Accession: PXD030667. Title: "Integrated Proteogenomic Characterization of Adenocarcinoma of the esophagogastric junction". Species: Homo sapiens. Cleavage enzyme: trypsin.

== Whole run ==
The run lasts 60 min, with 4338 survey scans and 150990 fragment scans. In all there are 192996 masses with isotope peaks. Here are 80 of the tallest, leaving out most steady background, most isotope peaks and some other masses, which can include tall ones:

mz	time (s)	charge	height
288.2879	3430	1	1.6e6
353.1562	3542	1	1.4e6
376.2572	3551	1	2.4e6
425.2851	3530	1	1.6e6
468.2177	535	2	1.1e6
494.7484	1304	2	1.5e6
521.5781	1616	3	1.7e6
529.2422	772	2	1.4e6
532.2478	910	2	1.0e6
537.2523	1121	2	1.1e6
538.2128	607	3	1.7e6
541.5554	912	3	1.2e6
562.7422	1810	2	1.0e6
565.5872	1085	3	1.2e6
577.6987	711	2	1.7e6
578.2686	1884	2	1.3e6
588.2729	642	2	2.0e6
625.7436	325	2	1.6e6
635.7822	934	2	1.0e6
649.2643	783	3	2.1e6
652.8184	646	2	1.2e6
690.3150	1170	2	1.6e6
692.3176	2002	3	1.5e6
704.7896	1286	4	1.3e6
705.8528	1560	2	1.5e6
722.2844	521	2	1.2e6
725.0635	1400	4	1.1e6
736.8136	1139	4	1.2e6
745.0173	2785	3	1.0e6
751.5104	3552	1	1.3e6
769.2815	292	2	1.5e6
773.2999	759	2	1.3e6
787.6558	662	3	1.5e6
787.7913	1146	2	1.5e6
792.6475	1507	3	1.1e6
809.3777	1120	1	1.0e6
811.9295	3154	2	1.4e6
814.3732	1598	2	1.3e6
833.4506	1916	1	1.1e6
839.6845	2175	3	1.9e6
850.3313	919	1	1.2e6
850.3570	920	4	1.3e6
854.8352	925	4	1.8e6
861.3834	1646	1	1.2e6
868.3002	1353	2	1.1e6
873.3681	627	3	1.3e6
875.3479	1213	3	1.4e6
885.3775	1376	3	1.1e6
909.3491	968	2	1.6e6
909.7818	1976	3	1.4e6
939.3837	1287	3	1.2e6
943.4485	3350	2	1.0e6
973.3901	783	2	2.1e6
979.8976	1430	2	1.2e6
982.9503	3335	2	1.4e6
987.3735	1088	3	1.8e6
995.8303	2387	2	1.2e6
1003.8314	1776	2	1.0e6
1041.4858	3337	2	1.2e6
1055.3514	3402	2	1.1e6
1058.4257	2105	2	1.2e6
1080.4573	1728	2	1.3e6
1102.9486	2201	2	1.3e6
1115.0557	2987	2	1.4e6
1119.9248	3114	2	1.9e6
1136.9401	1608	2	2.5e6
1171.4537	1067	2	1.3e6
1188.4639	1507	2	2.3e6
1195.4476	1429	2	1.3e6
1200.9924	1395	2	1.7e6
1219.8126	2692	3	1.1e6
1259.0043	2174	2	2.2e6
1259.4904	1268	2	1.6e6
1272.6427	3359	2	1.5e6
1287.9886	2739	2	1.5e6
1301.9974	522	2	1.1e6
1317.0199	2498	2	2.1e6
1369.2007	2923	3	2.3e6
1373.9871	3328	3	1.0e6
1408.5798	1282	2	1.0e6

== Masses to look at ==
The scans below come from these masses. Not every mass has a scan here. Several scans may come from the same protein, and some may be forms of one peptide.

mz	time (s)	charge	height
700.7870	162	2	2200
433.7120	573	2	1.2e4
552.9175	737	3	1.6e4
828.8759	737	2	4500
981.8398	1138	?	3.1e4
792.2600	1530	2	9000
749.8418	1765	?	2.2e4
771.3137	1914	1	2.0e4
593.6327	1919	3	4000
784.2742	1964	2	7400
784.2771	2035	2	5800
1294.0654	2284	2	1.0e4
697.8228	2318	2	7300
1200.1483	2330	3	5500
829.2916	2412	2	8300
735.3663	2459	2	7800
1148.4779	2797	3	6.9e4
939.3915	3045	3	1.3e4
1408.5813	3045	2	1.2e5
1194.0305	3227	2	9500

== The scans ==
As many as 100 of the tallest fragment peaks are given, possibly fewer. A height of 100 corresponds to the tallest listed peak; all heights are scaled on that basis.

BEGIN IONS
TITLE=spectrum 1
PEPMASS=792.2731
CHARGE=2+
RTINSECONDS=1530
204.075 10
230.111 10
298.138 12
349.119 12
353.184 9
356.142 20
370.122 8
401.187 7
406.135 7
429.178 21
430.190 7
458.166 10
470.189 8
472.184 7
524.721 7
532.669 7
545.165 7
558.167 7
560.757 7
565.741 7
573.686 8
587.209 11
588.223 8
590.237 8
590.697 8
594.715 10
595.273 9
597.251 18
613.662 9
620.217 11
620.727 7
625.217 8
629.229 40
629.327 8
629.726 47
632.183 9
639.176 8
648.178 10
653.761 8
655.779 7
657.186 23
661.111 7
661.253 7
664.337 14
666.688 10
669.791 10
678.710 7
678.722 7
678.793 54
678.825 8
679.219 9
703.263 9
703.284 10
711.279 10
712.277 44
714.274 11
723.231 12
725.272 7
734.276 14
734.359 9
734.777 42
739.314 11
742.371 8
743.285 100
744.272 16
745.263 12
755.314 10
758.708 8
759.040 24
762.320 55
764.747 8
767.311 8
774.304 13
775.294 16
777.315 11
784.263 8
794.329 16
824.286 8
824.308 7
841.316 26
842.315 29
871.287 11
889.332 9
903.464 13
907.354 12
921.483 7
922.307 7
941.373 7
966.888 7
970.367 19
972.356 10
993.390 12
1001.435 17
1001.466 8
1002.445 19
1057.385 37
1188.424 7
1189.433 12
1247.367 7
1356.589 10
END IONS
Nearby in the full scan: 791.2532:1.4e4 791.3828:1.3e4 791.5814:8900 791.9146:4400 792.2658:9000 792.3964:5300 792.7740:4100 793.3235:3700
Assignment: DLS[Phospho]MSEEDQM[Oxidation]M[Oxidation]R
Match confidence: very high
Labelled peaks:
| m/z | ion |
|---|---|
| 743.29 | prec-H3PO4^2 |
| 629.73 | y10-H3PO4^2+i |
| 712.28 | y5 |
| 629.23 | y10-H3PO4^2 |
| 1057.39 | y8 |
| 841.32 | y6 |
| 429.18 | b4-H3PO4 |
| 970.37 | y7 |
| 597.25 | y4 |
| 774.30 | b7-H3PO4 |
| 298.14 | b3-H3PO4 |
| 993.39 | y8-CH4SO |
| 777.32 | y6-CH4SO |
| 594.72 | y9^2 |
| 889.33 | b8-H3PO4 |
| 824.29 | y6-NH3 |
| 1188.42 | y9 |

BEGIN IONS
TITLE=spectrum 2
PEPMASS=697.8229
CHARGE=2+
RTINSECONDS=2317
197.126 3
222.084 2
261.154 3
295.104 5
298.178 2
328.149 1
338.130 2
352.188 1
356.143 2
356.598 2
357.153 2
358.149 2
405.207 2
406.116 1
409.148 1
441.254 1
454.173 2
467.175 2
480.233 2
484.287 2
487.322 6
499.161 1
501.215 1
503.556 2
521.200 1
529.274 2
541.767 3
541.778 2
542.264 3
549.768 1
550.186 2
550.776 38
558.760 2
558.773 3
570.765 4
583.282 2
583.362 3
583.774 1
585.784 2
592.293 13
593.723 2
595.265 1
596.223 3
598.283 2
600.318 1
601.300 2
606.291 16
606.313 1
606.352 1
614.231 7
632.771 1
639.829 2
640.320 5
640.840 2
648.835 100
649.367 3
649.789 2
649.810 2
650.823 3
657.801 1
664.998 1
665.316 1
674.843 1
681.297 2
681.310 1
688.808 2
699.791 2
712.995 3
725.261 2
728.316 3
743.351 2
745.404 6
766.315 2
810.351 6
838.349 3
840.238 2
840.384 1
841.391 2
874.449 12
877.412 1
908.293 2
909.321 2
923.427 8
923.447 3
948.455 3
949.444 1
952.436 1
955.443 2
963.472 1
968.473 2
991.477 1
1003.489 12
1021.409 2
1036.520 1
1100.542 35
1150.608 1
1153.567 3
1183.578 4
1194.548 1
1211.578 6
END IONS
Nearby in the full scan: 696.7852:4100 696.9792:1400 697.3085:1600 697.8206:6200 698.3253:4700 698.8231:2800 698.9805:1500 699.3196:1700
Assignment: LT[Phospho]PEEEEILNK
Match confidence: very high
Labelled peaks:
| m/z | ion |
|---|---|
| 648.84 | prec-H3PO4^2 |
| 550.78 | y9^2 |
| 1100.54 | y9 |
| 592.29 | y10-H3PO4^2 |
| 874.45 | y7 |
| 1003.49 | y8 |
| 923.43 | b8-H3PO4 |
| 614.23 | internal PEEEE |
| 487.32 | y4 |
| 745.40 | y6 |
| 810.35 | b7-H3PO4 |
| 295.10 | b2 |
| 1183.58 | y10-H3PO4 |
| 197.13 | b2-H3PO4 |
| 542.26 | y9-NH3^2 |
| 261.15 | y2 |
| 541.77 | y9-H2O^2 |
| 356.14 | internal PEE |
| 1021.41 | b8 |
| 681.31 | b6-H3PO4 |
| 521.20 | b4 |
| 632.77 | y10-NH3^2 |
| 501.22 | internal EEEI |
| 1036.52 | b9-H3PO4 |

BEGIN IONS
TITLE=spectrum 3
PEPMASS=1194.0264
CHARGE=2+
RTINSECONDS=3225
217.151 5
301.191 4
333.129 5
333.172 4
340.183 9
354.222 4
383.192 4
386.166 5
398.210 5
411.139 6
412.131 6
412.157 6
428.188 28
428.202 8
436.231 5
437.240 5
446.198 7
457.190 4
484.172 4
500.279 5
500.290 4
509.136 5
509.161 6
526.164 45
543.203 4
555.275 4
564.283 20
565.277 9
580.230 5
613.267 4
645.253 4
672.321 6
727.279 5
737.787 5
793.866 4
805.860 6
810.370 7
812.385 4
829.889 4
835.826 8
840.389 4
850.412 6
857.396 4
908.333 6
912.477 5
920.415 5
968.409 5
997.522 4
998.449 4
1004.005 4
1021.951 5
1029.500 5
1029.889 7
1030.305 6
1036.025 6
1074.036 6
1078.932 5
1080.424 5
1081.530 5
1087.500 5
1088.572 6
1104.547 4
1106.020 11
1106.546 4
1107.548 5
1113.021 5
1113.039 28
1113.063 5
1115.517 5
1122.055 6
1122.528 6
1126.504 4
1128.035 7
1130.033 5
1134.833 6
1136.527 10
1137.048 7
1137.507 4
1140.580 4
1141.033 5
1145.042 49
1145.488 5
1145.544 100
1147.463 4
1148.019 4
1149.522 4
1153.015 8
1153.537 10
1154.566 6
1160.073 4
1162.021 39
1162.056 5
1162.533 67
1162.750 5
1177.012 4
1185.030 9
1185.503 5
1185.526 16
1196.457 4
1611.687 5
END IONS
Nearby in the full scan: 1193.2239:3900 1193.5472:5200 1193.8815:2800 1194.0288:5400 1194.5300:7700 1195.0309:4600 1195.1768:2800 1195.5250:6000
Assignment: RS[Phospho]SDPLGDTASNLGSAVDELM[Oxidation]R
Match confidence: moderate
Other candidates: RSS[Phospho]DPLGDTASNLGSAVDELM[Oxidation]R (very low)
The peaks do not settle the modification site.
Labelled peaks under the best match:
| m/z | ion |
|---|---|
| 1145.54 | prec-H3PO4^2+i |
| 1162.53 | prec-CH4SO^2+i |
| 1145.04 | prec-H3PO4^2 |
| 526.16 | b4 |
| 1162.02 | prec-CH4SO^2 |
| 428.19 | b4-H3PO4 |
| 564.28 | y4 |
| 1185.53 | prec-NH3^2 |
| 1185.03 | prec-H2O^2 |
| 810.37 | b8-H3PO4 |
| 908.33 | b8 |
| 411.14 | b3 |
| 1080.42 | b10 |
| 509.14 | b4-NH3 |
| 500.28 | y4-CH4SO |
| 968.41 | b19-NH3^2 |
| 1107.55 | y10+i |
| 555.28 | internal PLGDTA |
| 383.19 | internal DPLG |
| 1106.55 | y10 |

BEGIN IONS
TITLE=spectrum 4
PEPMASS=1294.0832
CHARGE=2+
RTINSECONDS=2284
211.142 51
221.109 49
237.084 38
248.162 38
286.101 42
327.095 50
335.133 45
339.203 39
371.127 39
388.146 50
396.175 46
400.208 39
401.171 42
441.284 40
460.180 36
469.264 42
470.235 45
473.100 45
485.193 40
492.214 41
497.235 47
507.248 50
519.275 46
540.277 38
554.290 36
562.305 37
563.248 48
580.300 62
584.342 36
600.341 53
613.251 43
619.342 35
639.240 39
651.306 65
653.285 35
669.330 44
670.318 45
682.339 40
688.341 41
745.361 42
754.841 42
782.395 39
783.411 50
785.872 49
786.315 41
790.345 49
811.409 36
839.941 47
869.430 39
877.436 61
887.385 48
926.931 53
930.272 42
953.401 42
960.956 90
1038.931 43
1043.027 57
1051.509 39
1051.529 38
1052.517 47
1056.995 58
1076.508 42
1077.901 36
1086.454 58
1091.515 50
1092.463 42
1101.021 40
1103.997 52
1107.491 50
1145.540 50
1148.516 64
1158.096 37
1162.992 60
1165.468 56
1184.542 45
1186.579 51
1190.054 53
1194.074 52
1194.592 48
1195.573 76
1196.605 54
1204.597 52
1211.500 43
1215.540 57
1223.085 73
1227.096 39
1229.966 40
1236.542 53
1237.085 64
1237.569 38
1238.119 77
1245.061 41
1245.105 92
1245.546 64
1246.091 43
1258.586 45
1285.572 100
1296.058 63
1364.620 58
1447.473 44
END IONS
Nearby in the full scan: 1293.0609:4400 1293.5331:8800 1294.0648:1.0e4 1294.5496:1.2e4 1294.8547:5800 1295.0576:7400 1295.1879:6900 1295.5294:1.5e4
Assignment: GNDTPLALESTNTEKETS[Phospho]LEETK
Match confidence: moderate
Other candidates: GNDTPLALESTNTEKETSLEET[Phospho]K (very low); GNDTPLALESTNTEKET[Phospho]SLEETK (very low)
The peaks do not settle the modification site.
Labelled peaks under the best match:
| m/z | ion |
|---|---|
| 1285.57 | prec-NH3^2 |
| 1245.11 | prec-H3PO4^2 |
| 1195.57 | b12-H2O |
| 651.31 | b7-H2O |
| 1057.00 | b20-H3PO4^2 |
| 388.15 | b4 |
| 1091.52 | y19-H2O^2 |
| 887.39 | y7 |
| 669.33 | b7 |
| 786.32 | y6 |
| 688.34 | y6-H3PO4 |
| 485.19 | b5 |
| 371.13 | b4-NH3 |
| 782.40 | b8 |
| 248.16 | y2 |
| 1051.53 | y19-H3PO4^2 |
| 619.34 | y5 |

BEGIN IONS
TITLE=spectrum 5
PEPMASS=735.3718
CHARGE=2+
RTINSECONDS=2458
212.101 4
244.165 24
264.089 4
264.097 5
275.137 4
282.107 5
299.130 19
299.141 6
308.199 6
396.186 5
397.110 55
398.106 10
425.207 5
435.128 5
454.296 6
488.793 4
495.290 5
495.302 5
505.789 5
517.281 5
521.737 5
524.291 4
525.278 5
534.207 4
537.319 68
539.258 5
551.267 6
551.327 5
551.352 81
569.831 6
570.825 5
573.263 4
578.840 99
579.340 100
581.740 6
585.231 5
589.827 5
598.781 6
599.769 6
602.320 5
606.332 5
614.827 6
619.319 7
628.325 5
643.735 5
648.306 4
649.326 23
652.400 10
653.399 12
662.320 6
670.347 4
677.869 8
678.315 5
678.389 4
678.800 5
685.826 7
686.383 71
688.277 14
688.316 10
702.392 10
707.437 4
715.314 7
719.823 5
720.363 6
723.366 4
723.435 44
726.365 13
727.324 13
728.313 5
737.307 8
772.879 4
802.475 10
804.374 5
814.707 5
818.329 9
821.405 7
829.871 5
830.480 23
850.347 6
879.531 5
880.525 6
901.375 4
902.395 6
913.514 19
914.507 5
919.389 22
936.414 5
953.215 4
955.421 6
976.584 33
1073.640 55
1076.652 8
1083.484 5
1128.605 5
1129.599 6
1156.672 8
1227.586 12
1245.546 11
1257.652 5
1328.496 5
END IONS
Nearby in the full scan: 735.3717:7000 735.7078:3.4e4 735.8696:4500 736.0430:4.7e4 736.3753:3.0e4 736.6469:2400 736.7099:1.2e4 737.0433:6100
Assignment: SQT[Phospho]PPGVATPPIPK
Match confidence: moderate
Other candidates: S[Phospho]QTPPGVATPPIPK (very low)
The peaks do not settle the modification site.
Labelled peaks under the best match:
| m/z | ion |
|---|---|
| 579.34 | y12-H3PO4^2+i |
| 578.84 | y12-H3PO4^2 |
| 551.35 | y5 |
| 686.38 | prec-H3PO4^2 |
| 537.32 | y11^2 |
| 397.11 | b3 |
| 1073.64 | y11 |
| 723.44 | y7 |
| 976.58 | y10 |
| 244.17 | y2 |
| 649.33 | b7-H3PO4 |
| 919.39 | b9 |
| 299.13 | b3-H3PO4 |
| 726.37 | prec-H2O^2 |
| 652.40 | y6 |
| 818.33 | b8 |
| 1156.67 | y12-H3PO4 |
| 619.32 | y12-NH3^2 |
| 821.41 | b9-H3PO4 |
| 720.36 | b8-H3PO4 |
| 1129.60 | b12-H3PO4+i |
| 454.30 | y4 |
| 1128.61 | b12-H3PO4 |
| 879.53 | y9 |
| 396.19 | b4-H3PO4 |
| 901.38 | b9-H2O |
| 488.79 | y10^2 |

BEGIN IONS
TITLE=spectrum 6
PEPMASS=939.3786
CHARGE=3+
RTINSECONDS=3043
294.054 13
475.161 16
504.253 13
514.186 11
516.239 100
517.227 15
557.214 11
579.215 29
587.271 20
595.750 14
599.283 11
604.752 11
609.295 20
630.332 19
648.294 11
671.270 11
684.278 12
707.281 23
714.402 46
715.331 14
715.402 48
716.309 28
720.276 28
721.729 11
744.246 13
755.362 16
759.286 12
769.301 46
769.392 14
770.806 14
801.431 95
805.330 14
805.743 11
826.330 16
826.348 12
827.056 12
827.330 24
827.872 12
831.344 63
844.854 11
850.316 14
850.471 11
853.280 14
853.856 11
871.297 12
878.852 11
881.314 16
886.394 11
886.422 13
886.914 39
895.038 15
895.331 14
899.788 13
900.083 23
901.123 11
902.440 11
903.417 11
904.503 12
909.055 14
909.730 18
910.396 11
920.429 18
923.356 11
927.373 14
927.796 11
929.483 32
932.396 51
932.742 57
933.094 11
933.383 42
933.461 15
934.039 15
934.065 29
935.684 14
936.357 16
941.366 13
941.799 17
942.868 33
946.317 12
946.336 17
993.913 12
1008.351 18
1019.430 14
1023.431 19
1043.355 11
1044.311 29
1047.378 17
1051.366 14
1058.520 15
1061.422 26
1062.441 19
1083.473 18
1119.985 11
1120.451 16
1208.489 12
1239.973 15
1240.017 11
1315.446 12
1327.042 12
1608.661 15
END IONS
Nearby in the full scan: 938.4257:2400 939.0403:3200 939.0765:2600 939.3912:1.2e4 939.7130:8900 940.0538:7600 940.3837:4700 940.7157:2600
Assignment: GSS[Phospho]PGIQDTLEAEDGAFETDEAPEDR
Match confidence: moderate
Other candidates: GS[Phospho]SPGIQDTLEAEDGAFETDEAPEDR (very low)
The peaks do not settle the modification site.
Labelled peaks under the best match:
| m/z | ion |
|---|---|
| 516.24 | y4 |
| 831.34 | y7 |
| 932.40 | y8 |
| 933.38 | prec-H2O^3 |
| 579.22 | b6 |
| 716.31 | y6 |
| 1061.42 | y9 |
| 707.28 | b7 |
| 587.27 | y5 |
| 609.30 | b7-H3PO4 |
| 1608.66 | b16 |
| 595.75 | y10-H2O^2 |
| 826.35 | y15^2 |
| 1208.49 | y10 |
| 923.36 | b9 |
| 604.75 | y10^2 |

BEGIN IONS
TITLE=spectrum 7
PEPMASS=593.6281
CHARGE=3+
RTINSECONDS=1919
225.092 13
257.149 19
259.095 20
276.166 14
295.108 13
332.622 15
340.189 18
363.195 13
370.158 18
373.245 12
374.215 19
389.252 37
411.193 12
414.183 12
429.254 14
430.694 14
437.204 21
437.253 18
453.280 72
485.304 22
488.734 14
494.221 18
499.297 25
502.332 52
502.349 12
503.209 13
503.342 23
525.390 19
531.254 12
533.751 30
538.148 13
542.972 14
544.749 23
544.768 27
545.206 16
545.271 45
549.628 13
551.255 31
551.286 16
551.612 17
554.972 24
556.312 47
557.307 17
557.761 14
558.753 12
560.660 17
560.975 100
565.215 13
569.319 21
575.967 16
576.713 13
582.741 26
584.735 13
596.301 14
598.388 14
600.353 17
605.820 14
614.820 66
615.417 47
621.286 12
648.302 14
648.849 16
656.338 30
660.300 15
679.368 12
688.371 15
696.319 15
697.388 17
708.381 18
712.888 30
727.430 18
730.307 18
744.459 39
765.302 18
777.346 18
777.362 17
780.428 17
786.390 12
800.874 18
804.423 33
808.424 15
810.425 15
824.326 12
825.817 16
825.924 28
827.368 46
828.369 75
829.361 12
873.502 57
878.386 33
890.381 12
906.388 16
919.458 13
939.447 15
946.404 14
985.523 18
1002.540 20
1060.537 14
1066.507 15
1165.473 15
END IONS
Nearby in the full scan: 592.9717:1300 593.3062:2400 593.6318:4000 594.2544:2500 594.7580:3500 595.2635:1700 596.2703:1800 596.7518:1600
Assignment: GAKLT[Phospho]PEEEEILNKK
Match confidence: very high
Labelled peaks:
| m/z | ion |
|---|---|
| 560.98 | prec-H3PO4^3 |
| 453.28 | b5-H3PO4 |
| 614.82 | y10^2 |
| 873.50 | y7 |
| 502.33 | y4 |
| 615.42 | y5 |
| 744.46 | y6 |
| 389.25 | y3 |
| 551.26 | b5 |
| 533.75 | b10-H3PO4^2 |
| 656.34 | y11-H3PO4^2 |
| 712.89 | y12-H3PO4^2 |
| 825.92 | y13^2 |
| 582.74 | b10^2 |
| 485.30 | y4-NH3 |
| 1002.54 | y8 |
| 727.43 | y6-NH3 |
| 777.35 | b7 |
| 985.52 | y8-NH3 |
| 340.19 | b7-H3PO4^2 |
| 437.25 | y7^2 |
| 906.39 | b8 |
| 1066.51 | b10-H3PO4 |
| 696.32 | y11-H2O^2 |
| 808.42 | b8-H3PO4 |
| 598.39 | y5-NH3 |
| 605.82 | y10-H2O^2 |
| 648.30 | b6 |
| 679.37 | b7-H3PO4 |

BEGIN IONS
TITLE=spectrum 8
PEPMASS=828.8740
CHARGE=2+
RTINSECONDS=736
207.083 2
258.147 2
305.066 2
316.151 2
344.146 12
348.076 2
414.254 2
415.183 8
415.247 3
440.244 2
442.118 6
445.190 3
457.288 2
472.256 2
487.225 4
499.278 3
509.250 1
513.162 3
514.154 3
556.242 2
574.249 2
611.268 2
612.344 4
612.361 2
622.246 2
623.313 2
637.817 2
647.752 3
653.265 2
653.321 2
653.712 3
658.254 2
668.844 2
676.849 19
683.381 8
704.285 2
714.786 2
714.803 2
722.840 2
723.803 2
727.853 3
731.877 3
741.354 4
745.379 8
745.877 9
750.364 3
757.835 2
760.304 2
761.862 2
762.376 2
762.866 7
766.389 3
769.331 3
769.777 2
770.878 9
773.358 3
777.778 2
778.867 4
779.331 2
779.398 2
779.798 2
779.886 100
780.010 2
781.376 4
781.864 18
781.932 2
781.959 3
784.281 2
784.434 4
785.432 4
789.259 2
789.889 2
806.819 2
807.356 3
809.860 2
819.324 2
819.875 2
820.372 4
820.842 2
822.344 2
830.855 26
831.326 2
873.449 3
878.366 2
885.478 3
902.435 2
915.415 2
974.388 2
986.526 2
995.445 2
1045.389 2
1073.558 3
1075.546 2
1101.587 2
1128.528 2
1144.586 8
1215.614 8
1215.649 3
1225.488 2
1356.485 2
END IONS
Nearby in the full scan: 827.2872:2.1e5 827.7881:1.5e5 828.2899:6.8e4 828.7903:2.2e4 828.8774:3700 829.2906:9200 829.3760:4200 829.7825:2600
Assignment: S[Phospho]HHAASTTTAPTPAAR
Match confidence: very high
Labelled peaks:
| m/z | ion |
|---|---|
| 779.89 | prec-H3PO4^2 |
| 676.85 | y14^2 |
| 344.15 | b3-H3PO4 |
| 745.88 | y15^2+i |
| 415.18 | b4-H3PO4 |
| 683.38 | y7 |
| 1144.59 | y12 |
| 745.38 | y15^2 |
| 442.12 | b3 |
| 612.34 | y6 |
| 820.37 | prec-NH3^2 |
| 784.43 | y8 |
| 1073.56 | y11 |
| 513.16 | b4 |
| 885.48 | y9 |
| 1215.65 | y13 |
| 986.53 | y10 |
| 1045.39 | b10 |
| 622.25 | b12^2 |
| 819.88 | prec-H2O^2 |
| 414.25 | y4 |
| 974.39 | b9 |
| 305.07 | b2 |
| 1225.49 | b12-H2O |

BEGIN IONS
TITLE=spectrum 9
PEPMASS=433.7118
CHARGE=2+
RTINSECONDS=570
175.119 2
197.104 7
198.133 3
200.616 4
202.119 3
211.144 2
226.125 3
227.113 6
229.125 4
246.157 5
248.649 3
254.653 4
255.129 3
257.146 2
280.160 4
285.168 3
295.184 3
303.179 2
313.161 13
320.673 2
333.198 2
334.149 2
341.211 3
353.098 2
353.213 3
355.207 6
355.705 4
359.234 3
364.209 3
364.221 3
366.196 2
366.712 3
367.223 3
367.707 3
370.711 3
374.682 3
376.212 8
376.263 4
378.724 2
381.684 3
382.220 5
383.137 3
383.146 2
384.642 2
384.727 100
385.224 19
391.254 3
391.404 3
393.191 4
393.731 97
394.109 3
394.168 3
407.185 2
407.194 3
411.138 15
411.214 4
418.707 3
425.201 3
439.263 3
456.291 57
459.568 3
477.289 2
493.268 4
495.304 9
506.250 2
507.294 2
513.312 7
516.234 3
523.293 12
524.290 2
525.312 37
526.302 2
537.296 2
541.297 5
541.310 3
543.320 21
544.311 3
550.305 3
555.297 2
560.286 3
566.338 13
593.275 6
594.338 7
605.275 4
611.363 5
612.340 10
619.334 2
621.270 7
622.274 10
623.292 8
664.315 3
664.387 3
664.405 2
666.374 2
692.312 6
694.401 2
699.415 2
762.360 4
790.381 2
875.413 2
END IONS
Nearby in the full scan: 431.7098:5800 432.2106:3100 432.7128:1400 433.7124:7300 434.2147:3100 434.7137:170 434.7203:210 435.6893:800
Assignment: SRS[Phospho]PLAR
Match confidence: very high
Labelled peaks:
| m/z | ion |
|---|---|
| 384.73 | prec-H3PO4^2 |
| 456.29 | y4 |
| 525.31 | y5-H3PO4 |
| 411.14 | b3 |
| 313.16 | b3-H3PO4 |
| 523.29 | b5-H3PO4 |
| 623.29 | y5 |
| 594.34 | b6-H3PO4 |
| 621.27 | b5 |
| 692.31 | b6 |
| 227.11 | b2-NH3 |
| 246.16 | y2 |
| 229.13 | y2-NH3 |
| 762.36 | y6-NH3 |
| 605.28 | y5-H2O |
| 664.32 | a6 |
| 425.20 | prec-NH3^2 |
| 394.11 | b3-NH3 |
| 359.23 | y3 |
| 341.21 | y6-H3PO4^2 |
| 439.26 | y4-NH3 |
| 381.68 | y6-NH3^2 |
| 175.12 | y1 |
| 211.14 | internal PL |
| 383.15 | a3 |

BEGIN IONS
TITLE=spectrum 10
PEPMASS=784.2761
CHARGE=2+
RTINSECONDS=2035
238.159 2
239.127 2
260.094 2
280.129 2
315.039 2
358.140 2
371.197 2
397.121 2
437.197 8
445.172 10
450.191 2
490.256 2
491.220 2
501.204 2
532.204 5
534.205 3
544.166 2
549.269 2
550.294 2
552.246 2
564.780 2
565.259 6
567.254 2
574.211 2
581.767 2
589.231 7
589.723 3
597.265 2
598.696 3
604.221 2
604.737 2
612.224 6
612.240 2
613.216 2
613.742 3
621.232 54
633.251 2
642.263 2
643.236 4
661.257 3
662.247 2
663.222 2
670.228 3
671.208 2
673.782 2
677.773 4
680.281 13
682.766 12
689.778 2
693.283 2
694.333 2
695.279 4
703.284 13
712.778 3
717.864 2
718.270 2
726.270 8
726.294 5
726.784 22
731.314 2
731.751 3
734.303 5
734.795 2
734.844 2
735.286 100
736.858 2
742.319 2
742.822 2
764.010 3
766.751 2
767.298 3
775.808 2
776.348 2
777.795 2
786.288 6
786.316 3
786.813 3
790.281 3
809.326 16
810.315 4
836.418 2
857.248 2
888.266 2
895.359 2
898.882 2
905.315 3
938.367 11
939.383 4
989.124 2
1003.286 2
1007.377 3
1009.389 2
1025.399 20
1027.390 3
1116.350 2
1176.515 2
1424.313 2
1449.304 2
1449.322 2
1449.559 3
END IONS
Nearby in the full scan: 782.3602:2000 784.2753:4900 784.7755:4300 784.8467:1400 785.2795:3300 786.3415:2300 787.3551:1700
Assignment: DLS[Phospho]M[Oxidation]SEEDQMMR
Match confidence: very high
Labelled peaks:
| m/z | ion |
|---|---|
| 735.29 | prec-H3PO4^2 |
| 621.23 | y10-H3PO4^2 |
| 1025.40 | y8 |
| 809.33 | y6 |
| 680.28 | y5 |
| 938.37 | y7 |
| 445.17 | b4-H3PO4 |
| 437.20 | y3 |
| 565.26 | y4 |
| 532.20 | b5-H3PO4 |
| 677.77 | y11-H3PO4^2 |
| 661.26 | b6-H3PO4 |
| 790.28 | b7-H3PO4 |
| 905.32 | b8-H3PO4 |
| 1007.38 | y8-H2O |
| 670.23 | y10^2 |
| 1003.29 | b8 |
| 888.27 | b7 |
| 315.04 | internal S[Phospho]M[Oxidation] |

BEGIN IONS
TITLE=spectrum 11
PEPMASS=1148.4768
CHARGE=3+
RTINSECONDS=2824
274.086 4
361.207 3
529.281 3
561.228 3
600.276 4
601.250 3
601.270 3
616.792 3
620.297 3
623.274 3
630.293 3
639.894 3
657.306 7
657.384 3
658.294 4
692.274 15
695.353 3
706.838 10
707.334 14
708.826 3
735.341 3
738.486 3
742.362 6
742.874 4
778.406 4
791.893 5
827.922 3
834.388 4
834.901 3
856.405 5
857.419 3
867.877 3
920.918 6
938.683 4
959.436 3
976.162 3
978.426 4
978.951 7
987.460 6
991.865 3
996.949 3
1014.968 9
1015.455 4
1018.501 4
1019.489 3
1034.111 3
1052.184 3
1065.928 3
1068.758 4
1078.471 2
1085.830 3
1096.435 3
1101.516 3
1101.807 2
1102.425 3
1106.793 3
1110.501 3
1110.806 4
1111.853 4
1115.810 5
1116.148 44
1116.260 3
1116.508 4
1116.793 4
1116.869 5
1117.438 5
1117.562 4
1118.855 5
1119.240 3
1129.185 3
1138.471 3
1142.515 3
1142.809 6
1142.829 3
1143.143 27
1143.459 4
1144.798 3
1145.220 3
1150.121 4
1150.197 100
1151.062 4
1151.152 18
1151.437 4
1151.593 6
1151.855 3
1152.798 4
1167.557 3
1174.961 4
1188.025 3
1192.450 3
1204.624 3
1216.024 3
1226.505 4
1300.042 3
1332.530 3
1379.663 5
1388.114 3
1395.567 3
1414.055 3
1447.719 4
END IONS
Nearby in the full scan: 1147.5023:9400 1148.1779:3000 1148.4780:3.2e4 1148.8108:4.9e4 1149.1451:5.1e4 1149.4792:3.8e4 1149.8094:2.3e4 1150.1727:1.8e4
Assignment: not identified

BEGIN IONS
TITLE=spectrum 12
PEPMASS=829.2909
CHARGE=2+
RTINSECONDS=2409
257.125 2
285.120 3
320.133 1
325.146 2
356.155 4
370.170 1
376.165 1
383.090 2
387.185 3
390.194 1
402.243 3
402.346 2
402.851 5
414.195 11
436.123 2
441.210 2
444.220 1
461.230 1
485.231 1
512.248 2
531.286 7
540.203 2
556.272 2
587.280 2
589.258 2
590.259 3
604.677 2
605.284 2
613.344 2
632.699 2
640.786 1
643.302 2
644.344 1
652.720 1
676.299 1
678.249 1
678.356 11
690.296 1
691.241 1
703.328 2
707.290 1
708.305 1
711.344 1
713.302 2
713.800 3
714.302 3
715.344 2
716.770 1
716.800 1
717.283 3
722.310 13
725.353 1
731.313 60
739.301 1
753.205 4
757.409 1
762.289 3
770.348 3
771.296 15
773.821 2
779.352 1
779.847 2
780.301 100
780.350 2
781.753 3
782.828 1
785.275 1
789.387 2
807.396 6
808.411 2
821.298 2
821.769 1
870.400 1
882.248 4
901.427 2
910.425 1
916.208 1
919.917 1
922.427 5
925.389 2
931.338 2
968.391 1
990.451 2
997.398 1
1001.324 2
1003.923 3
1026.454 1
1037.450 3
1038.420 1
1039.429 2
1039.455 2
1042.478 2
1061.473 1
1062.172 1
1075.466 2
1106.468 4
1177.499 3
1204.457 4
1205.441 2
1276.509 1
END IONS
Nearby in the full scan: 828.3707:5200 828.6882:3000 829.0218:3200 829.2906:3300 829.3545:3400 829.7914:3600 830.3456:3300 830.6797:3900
Assignment: GS[Phospho]GTAS[Phospho]DDEFENLR
Match confidence: high
Other candidates: GSGT[Phospho]AS[Phospho]DDEFENLR (very low)
The peaks do not settle the modification site.
Labelled peaks under the best match:
| m/z | ion |
|---|---|
| 780.30 | prec-H3PO4^2 |
| 678.36 | y5 |
| 531.29 | y4 |
| 807.40 | y6 |
| 922.43 | y7 |
| 1106.47 | y9-H3PO4 |
| 882.25 | b9-H3PO4 |
| 753.21 | b8-H3PO4 |
| 1204.46 | y9 |
| 356.16 | b5-H3PO4 |
| 1177.50 | y10-H3PO4 |
| 402.24 | y3 |
| 1037.45 | y8 |
| 717.28 | y12^2 |
| 285.12 | b4-H3PO4 |
| 383.09 | b4 |
| 789.39 | y6-H2O |
| 589.26 | y10-H3PO4^2 |
| 436.12 | b5-H2O |

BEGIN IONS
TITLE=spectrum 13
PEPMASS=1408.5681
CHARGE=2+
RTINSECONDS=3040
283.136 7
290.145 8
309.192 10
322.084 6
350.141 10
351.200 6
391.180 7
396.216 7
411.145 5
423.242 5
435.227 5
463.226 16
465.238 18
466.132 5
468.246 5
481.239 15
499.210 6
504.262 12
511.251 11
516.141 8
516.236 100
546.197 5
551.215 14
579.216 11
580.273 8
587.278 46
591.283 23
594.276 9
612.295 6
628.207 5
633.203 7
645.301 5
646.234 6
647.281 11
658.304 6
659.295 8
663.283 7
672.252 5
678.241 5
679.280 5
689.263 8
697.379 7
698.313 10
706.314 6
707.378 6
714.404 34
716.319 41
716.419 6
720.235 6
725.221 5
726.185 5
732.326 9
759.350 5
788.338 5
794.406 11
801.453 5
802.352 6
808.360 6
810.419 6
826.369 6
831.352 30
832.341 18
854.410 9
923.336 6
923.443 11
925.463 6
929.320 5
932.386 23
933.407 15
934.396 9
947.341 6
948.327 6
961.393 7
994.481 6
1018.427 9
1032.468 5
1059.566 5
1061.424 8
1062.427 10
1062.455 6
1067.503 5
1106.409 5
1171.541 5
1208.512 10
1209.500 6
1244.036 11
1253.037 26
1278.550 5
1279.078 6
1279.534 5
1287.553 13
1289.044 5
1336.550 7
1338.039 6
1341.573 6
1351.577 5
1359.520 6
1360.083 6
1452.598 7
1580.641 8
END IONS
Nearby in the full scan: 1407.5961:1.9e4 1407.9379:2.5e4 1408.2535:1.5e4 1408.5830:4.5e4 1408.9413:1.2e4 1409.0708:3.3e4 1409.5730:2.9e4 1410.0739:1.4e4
Assignment: GSS[Phospho]PGIQDTLEAEDGAFETDEAPEDR
Match confidence: high
Other candidates: GS[Phospho]SPGIQDTLEAEDGAFETDEAPEDR (very low)
The peaks do not settle the modification site.
Labelled peaks under the best match:
| m/z | ion |
|---|---|
| 516.24 | y4 |
| 587.28 | y5 |
| 716.32 | y6 |
| 831.35 | y7 |
| 1253.04 | y23^2 |
| 932.39 | y8 |
| 481.24 | b6-H3PO4 |
| 1287.55 | y24-H3PO4^2 |
| 511.25 | internal PGIQD |
| 1244.04 | y23-H2O^2 |
| 579.22 | b6 |
| 1062.43 | y9+i |
| 1208.51 | y10 |
| 698.31 | y6-H2O |
| 1018.43 | b10-H2O |
| 290.15 | y2 |
| 1580.64 | y14 |
| 1061.42 | y9 |
| 689.26 | b7-H2O |
| 1336.55 | y12 |
| 923.34 | b9 |
| 612.30 | internal PGIQDT |
| 499.21 | y4-NH3 |
| 466.13 | b5 |
| 1067.50 | b11-H3PO4 |
| 1279.53 | y11 |

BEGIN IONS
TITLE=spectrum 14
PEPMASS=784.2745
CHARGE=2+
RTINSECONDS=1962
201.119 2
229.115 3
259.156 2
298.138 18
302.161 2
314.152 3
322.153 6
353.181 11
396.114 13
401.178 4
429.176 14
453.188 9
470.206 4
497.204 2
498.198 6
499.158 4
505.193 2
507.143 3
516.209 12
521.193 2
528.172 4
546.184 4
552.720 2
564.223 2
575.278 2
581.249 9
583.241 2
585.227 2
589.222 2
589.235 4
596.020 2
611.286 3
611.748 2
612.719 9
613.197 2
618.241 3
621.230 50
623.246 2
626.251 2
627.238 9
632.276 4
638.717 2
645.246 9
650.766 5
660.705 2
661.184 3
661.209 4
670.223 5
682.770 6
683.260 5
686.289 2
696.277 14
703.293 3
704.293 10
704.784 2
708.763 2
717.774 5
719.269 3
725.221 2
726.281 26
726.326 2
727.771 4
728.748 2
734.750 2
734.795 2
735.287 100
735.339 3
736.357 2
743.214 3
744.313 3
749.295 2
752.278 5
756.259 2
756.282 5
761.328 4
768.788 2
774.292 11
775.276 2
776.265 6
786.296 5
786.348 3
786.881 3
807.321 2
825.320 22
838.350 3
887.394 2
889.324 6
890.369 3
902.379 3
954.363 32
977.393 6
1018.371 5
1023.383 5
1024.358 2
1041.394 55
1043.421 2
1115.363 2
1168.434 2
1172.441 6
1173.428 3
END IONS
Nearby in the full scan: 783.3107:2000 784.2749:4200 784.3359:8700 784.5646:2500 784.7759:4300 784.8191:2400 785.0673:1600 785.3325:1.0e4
Relative to scan 1, the neutral mass is about 16.00 Da lighter. Shifted by that mass: that scan's y4 to 581.25, y5 to 696.28, y6 to 825.32, y7 to 954.36, y8 to 1041.39.
Assignment: DLS[Phospho]MSEEDQMM[Oxidation]R
Match confidence: high
Labelled peaks:
| m/z | ion |
|---|---|
| 735.29 | prec-H3PO4^2 |
| 1041.39 | y8 |
| 621.23 | y10-H3PO4^2 |
| 954.36 | y7 |
| 825.32 | y6 |
| 298.14 | b3-H3PO4 |
| 696.28 | y5 |
| 429.18 | b4-H3PO4 |
| 396.11 | b3 |
| 516.21 | b5-H3PO4 |
| 774.29 | b7-H3PO4 |
| 581.25 | y4 |
| 453.19 | y3 |
| 645.25 | b6-H3PO4 |
| 1172.44 | y9 |
| 977.39 | y8-CH4SO |
| 322.15 | y2 |
| 889.32 | b8-H3PO4 |
| 1023.38 | y8-H2O |
| 752.28 | prec-CH4SO^2 |
| 670.22 | y10^2 |
| 661.21 | y10-H2O^2 |
| 632.28 | y5-CH4SO |
| 499.16 | internal LS[Phospho]MS |
| 890.37 | y7-CH4SO |
| 229.12 | b2 |
| 564.22 | y4-NH3 |
| 521.19 | y8^2 |
| 775.28 | prec-H2O^2 |
| 725.22 | b6-H2O |
| 807.32 | y6-H2O |
| 1115.36 | b9 |
| 201.12 | a2 |
| 1024.36 | y8-NH3 |

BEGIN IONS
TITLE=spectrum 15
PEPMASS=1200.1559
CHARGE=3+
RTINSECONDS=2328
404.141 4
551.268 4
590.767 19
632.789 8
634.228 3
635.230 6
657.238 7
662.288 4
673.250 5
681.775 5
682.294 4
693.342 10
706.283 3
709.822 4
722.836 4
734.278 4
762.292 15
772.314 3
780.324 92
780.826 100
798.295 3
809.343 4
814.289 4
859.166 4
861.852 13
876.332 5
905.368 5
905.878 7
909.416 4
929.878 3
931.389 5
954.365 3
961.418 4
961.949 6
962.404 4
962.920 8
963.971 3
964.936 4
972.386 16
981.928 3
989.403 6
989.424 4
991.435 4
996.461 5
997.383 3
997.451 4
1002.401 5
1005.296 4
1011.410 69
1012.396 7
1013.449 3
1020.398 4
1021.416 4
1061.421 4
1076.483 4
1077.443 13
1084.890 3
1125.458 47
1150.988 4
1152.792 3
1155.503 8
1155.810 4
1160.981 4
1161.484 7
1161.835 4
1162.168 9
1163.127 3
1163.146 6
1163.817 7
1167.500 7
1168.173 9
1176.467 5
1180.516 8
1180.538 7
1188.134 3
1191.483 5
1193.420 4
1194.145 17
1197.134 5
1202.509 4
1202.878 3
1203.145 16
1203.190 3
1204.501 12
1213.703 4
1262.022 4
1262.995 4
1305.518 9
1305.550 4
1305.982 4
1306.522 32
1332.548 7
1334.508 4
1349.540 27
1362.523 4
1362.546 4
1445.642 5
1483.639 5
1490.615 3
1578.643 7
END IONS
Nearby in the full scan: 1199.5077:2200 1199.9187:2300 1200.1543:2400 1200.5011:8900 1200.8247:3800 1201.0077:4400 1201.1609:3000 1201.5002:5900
Assignment: SNDSTEQNLSDGTPMPDSYPTT[Phospho]PSSTDAATSESK
Match confidence: low
Other candidates: SNDSTEQNLSDGTPMPDSYPT[Phospho]TPSSTDAATSESK (very low)
The peaks do not settle the modification site.
Labelled peaks under the best match:
| m/z | ion |
|---|---|
| 780.83 | y15^2+i |
| 780.32 | y15^2 |
| 1011.41 | y19^2 |
| 1125.46 | y21^2 |
| 1349.54 | b13 |
| 590.77 | y12^2 |
| 1194.15 | prec-H2O^3 |
| 972.39 | b9-NH3 |
| 762.29 | b7 |
| 861.85 | y16^2 |
| 1204.50 | y23^2 |
| 693.34 | y7 |
| 1305.52 | y25^2 |
| 1155.50 | y23-H3PO4^2 |
| 1167.50 | prec-H3PO4^3 |
| 1180.54 | y12 |
| 905.37 | y17^2 |
| 876.33 | b8 |
| 1002.40 | y19-H2O^2 |
| 1191.48 | b11 |
| 996.46 | y10 |
| 961.42 | a9 |
| 404.14 | b4 |
| 1076.48 | y21-H3PO4^2 |
| 989.42 | b9 |
| 1262.02 | y24^2 |
| 909.42 | y9 |
| 551.27 | y5 |
| 634.23 | b6 |
| 954.37 | y18-NH3^2 |

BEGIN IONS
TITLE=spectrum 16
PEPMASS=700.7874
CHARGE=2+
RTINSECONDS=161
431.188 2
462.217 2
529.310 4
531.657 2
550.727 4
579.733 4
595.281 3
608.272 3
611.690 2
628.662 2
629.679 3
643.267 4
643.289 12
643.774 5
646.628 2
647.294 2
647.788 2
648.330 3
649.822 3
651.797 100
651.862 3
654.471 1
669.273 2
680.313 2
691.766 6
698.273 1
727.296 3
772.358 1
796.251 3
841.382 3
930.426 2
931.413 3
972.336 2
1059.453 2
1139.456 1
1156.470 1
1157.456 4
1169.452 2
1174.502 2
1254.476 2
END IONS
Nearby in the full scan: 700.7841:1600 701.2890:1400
Assignment: DKEGDRAS[Phospho]EEGK
Match confidence: very high
Labelled peaks:
| m/z | ion |
|---|---|
| 651.80 | prec-H3PO4^2 |
| 643.77 | y11^2+i |
| 643.27 | y11^2 |
| 1157.46 | y10 |
| 841.38 | b8-H3PO4 |
| 1254.48 | b11 |
| 1059.45 | y10-H3PO4 |
| 930.43 | y9-H3PO4 |
| 462.22 | y4 |
| 1156.47 | b11-H3PO4 |
| 772.36 | b7 |
| 1139.46 | y10-H2O |

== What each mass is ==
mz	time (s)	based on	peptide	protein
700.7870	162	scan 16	DKEGDRAS[Phospho]EEGK	HUWE1
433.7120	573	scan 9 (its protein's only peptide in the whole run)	SRS[Phospho]PLAR	FBXW8 (rests on one peptide)
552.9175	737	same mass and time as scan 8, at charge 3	S[Phospho]HHAASTTTAPTPAAR	HUWE1
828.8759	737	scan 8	S[Phospho]HHAASTTTAPTPAAR	HUWE1
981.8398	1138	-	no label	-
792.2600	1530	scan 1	DLS[Phospho]MSEEDQM[Oxidation]M[Oxidation]R	HUWE1
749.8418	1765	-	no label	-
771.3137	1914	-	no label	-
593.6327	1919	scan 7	GAKLT[Phospho]PEEEEILNKK	RPS8
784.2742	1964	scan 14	DLS[Phospho]MSEEDQMM[Oxidation]R	HUWE1
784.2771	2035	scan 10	DLS[Phospho]M[Oxidation]SEEDQMMR	HUWE1
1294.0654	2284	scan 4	GNDTPLALESTNTEKETS[Phospho]LEETK (site uncertain)	HUWE1
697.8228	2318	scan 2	LT[Phospho]PEEEEILNK	RPS8
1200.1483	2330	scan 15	SNDSTEQNLSDGTPMPDSYPTT[Phospho]PSSTDAATSESK (site uncertain)	HUWE1
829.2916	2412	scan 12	GS[Phospho]GTAS[Phospho]DDEFENLR (site uncertain)	HUWE1
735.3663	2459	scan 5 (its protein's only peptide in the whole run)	SQT[Phospho]PPGVATPPIPK (site uncertain)	MED1 (rests on one peptide)
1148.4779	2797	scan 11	no label	-
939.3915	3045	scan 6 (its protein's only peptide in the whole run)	GSS[Phospho]PGIQDTLEAEDGAFETDEAPEDR (site uncertain)	WDR3 (rests on one peptide)
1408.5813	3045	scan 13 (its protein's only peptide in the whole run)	GSS[Phospho]PGIQDTLEAEDGAFETDEAPEDR (site uncertain)	WDR3 (rests on one peptide)
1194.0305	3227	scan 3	RS[Phospho]SDPLGDTASNLGSAVDELM[Oxidation]R (site uncertain)	HUWE1

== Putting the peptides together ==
- Scans 1, 3, 4, 8, 10, 12, 14, 15 and 16: 7 peptides of E3 ubiquitin-protein ligase HUWE1 (HUWE1, Q7Z6Z7). These scans cover residues 647-668, 1084-1099, 1366-1377, 1719-1741, 1902-1915, 2045-2056 and 2726-2759 of its 4374 residues.
- Scans 2 and 7: 2 peptides of Small ribosomal subunit protein eS8 (RPS8, P62241). These scans cover residues 126-140 of its 208 residues.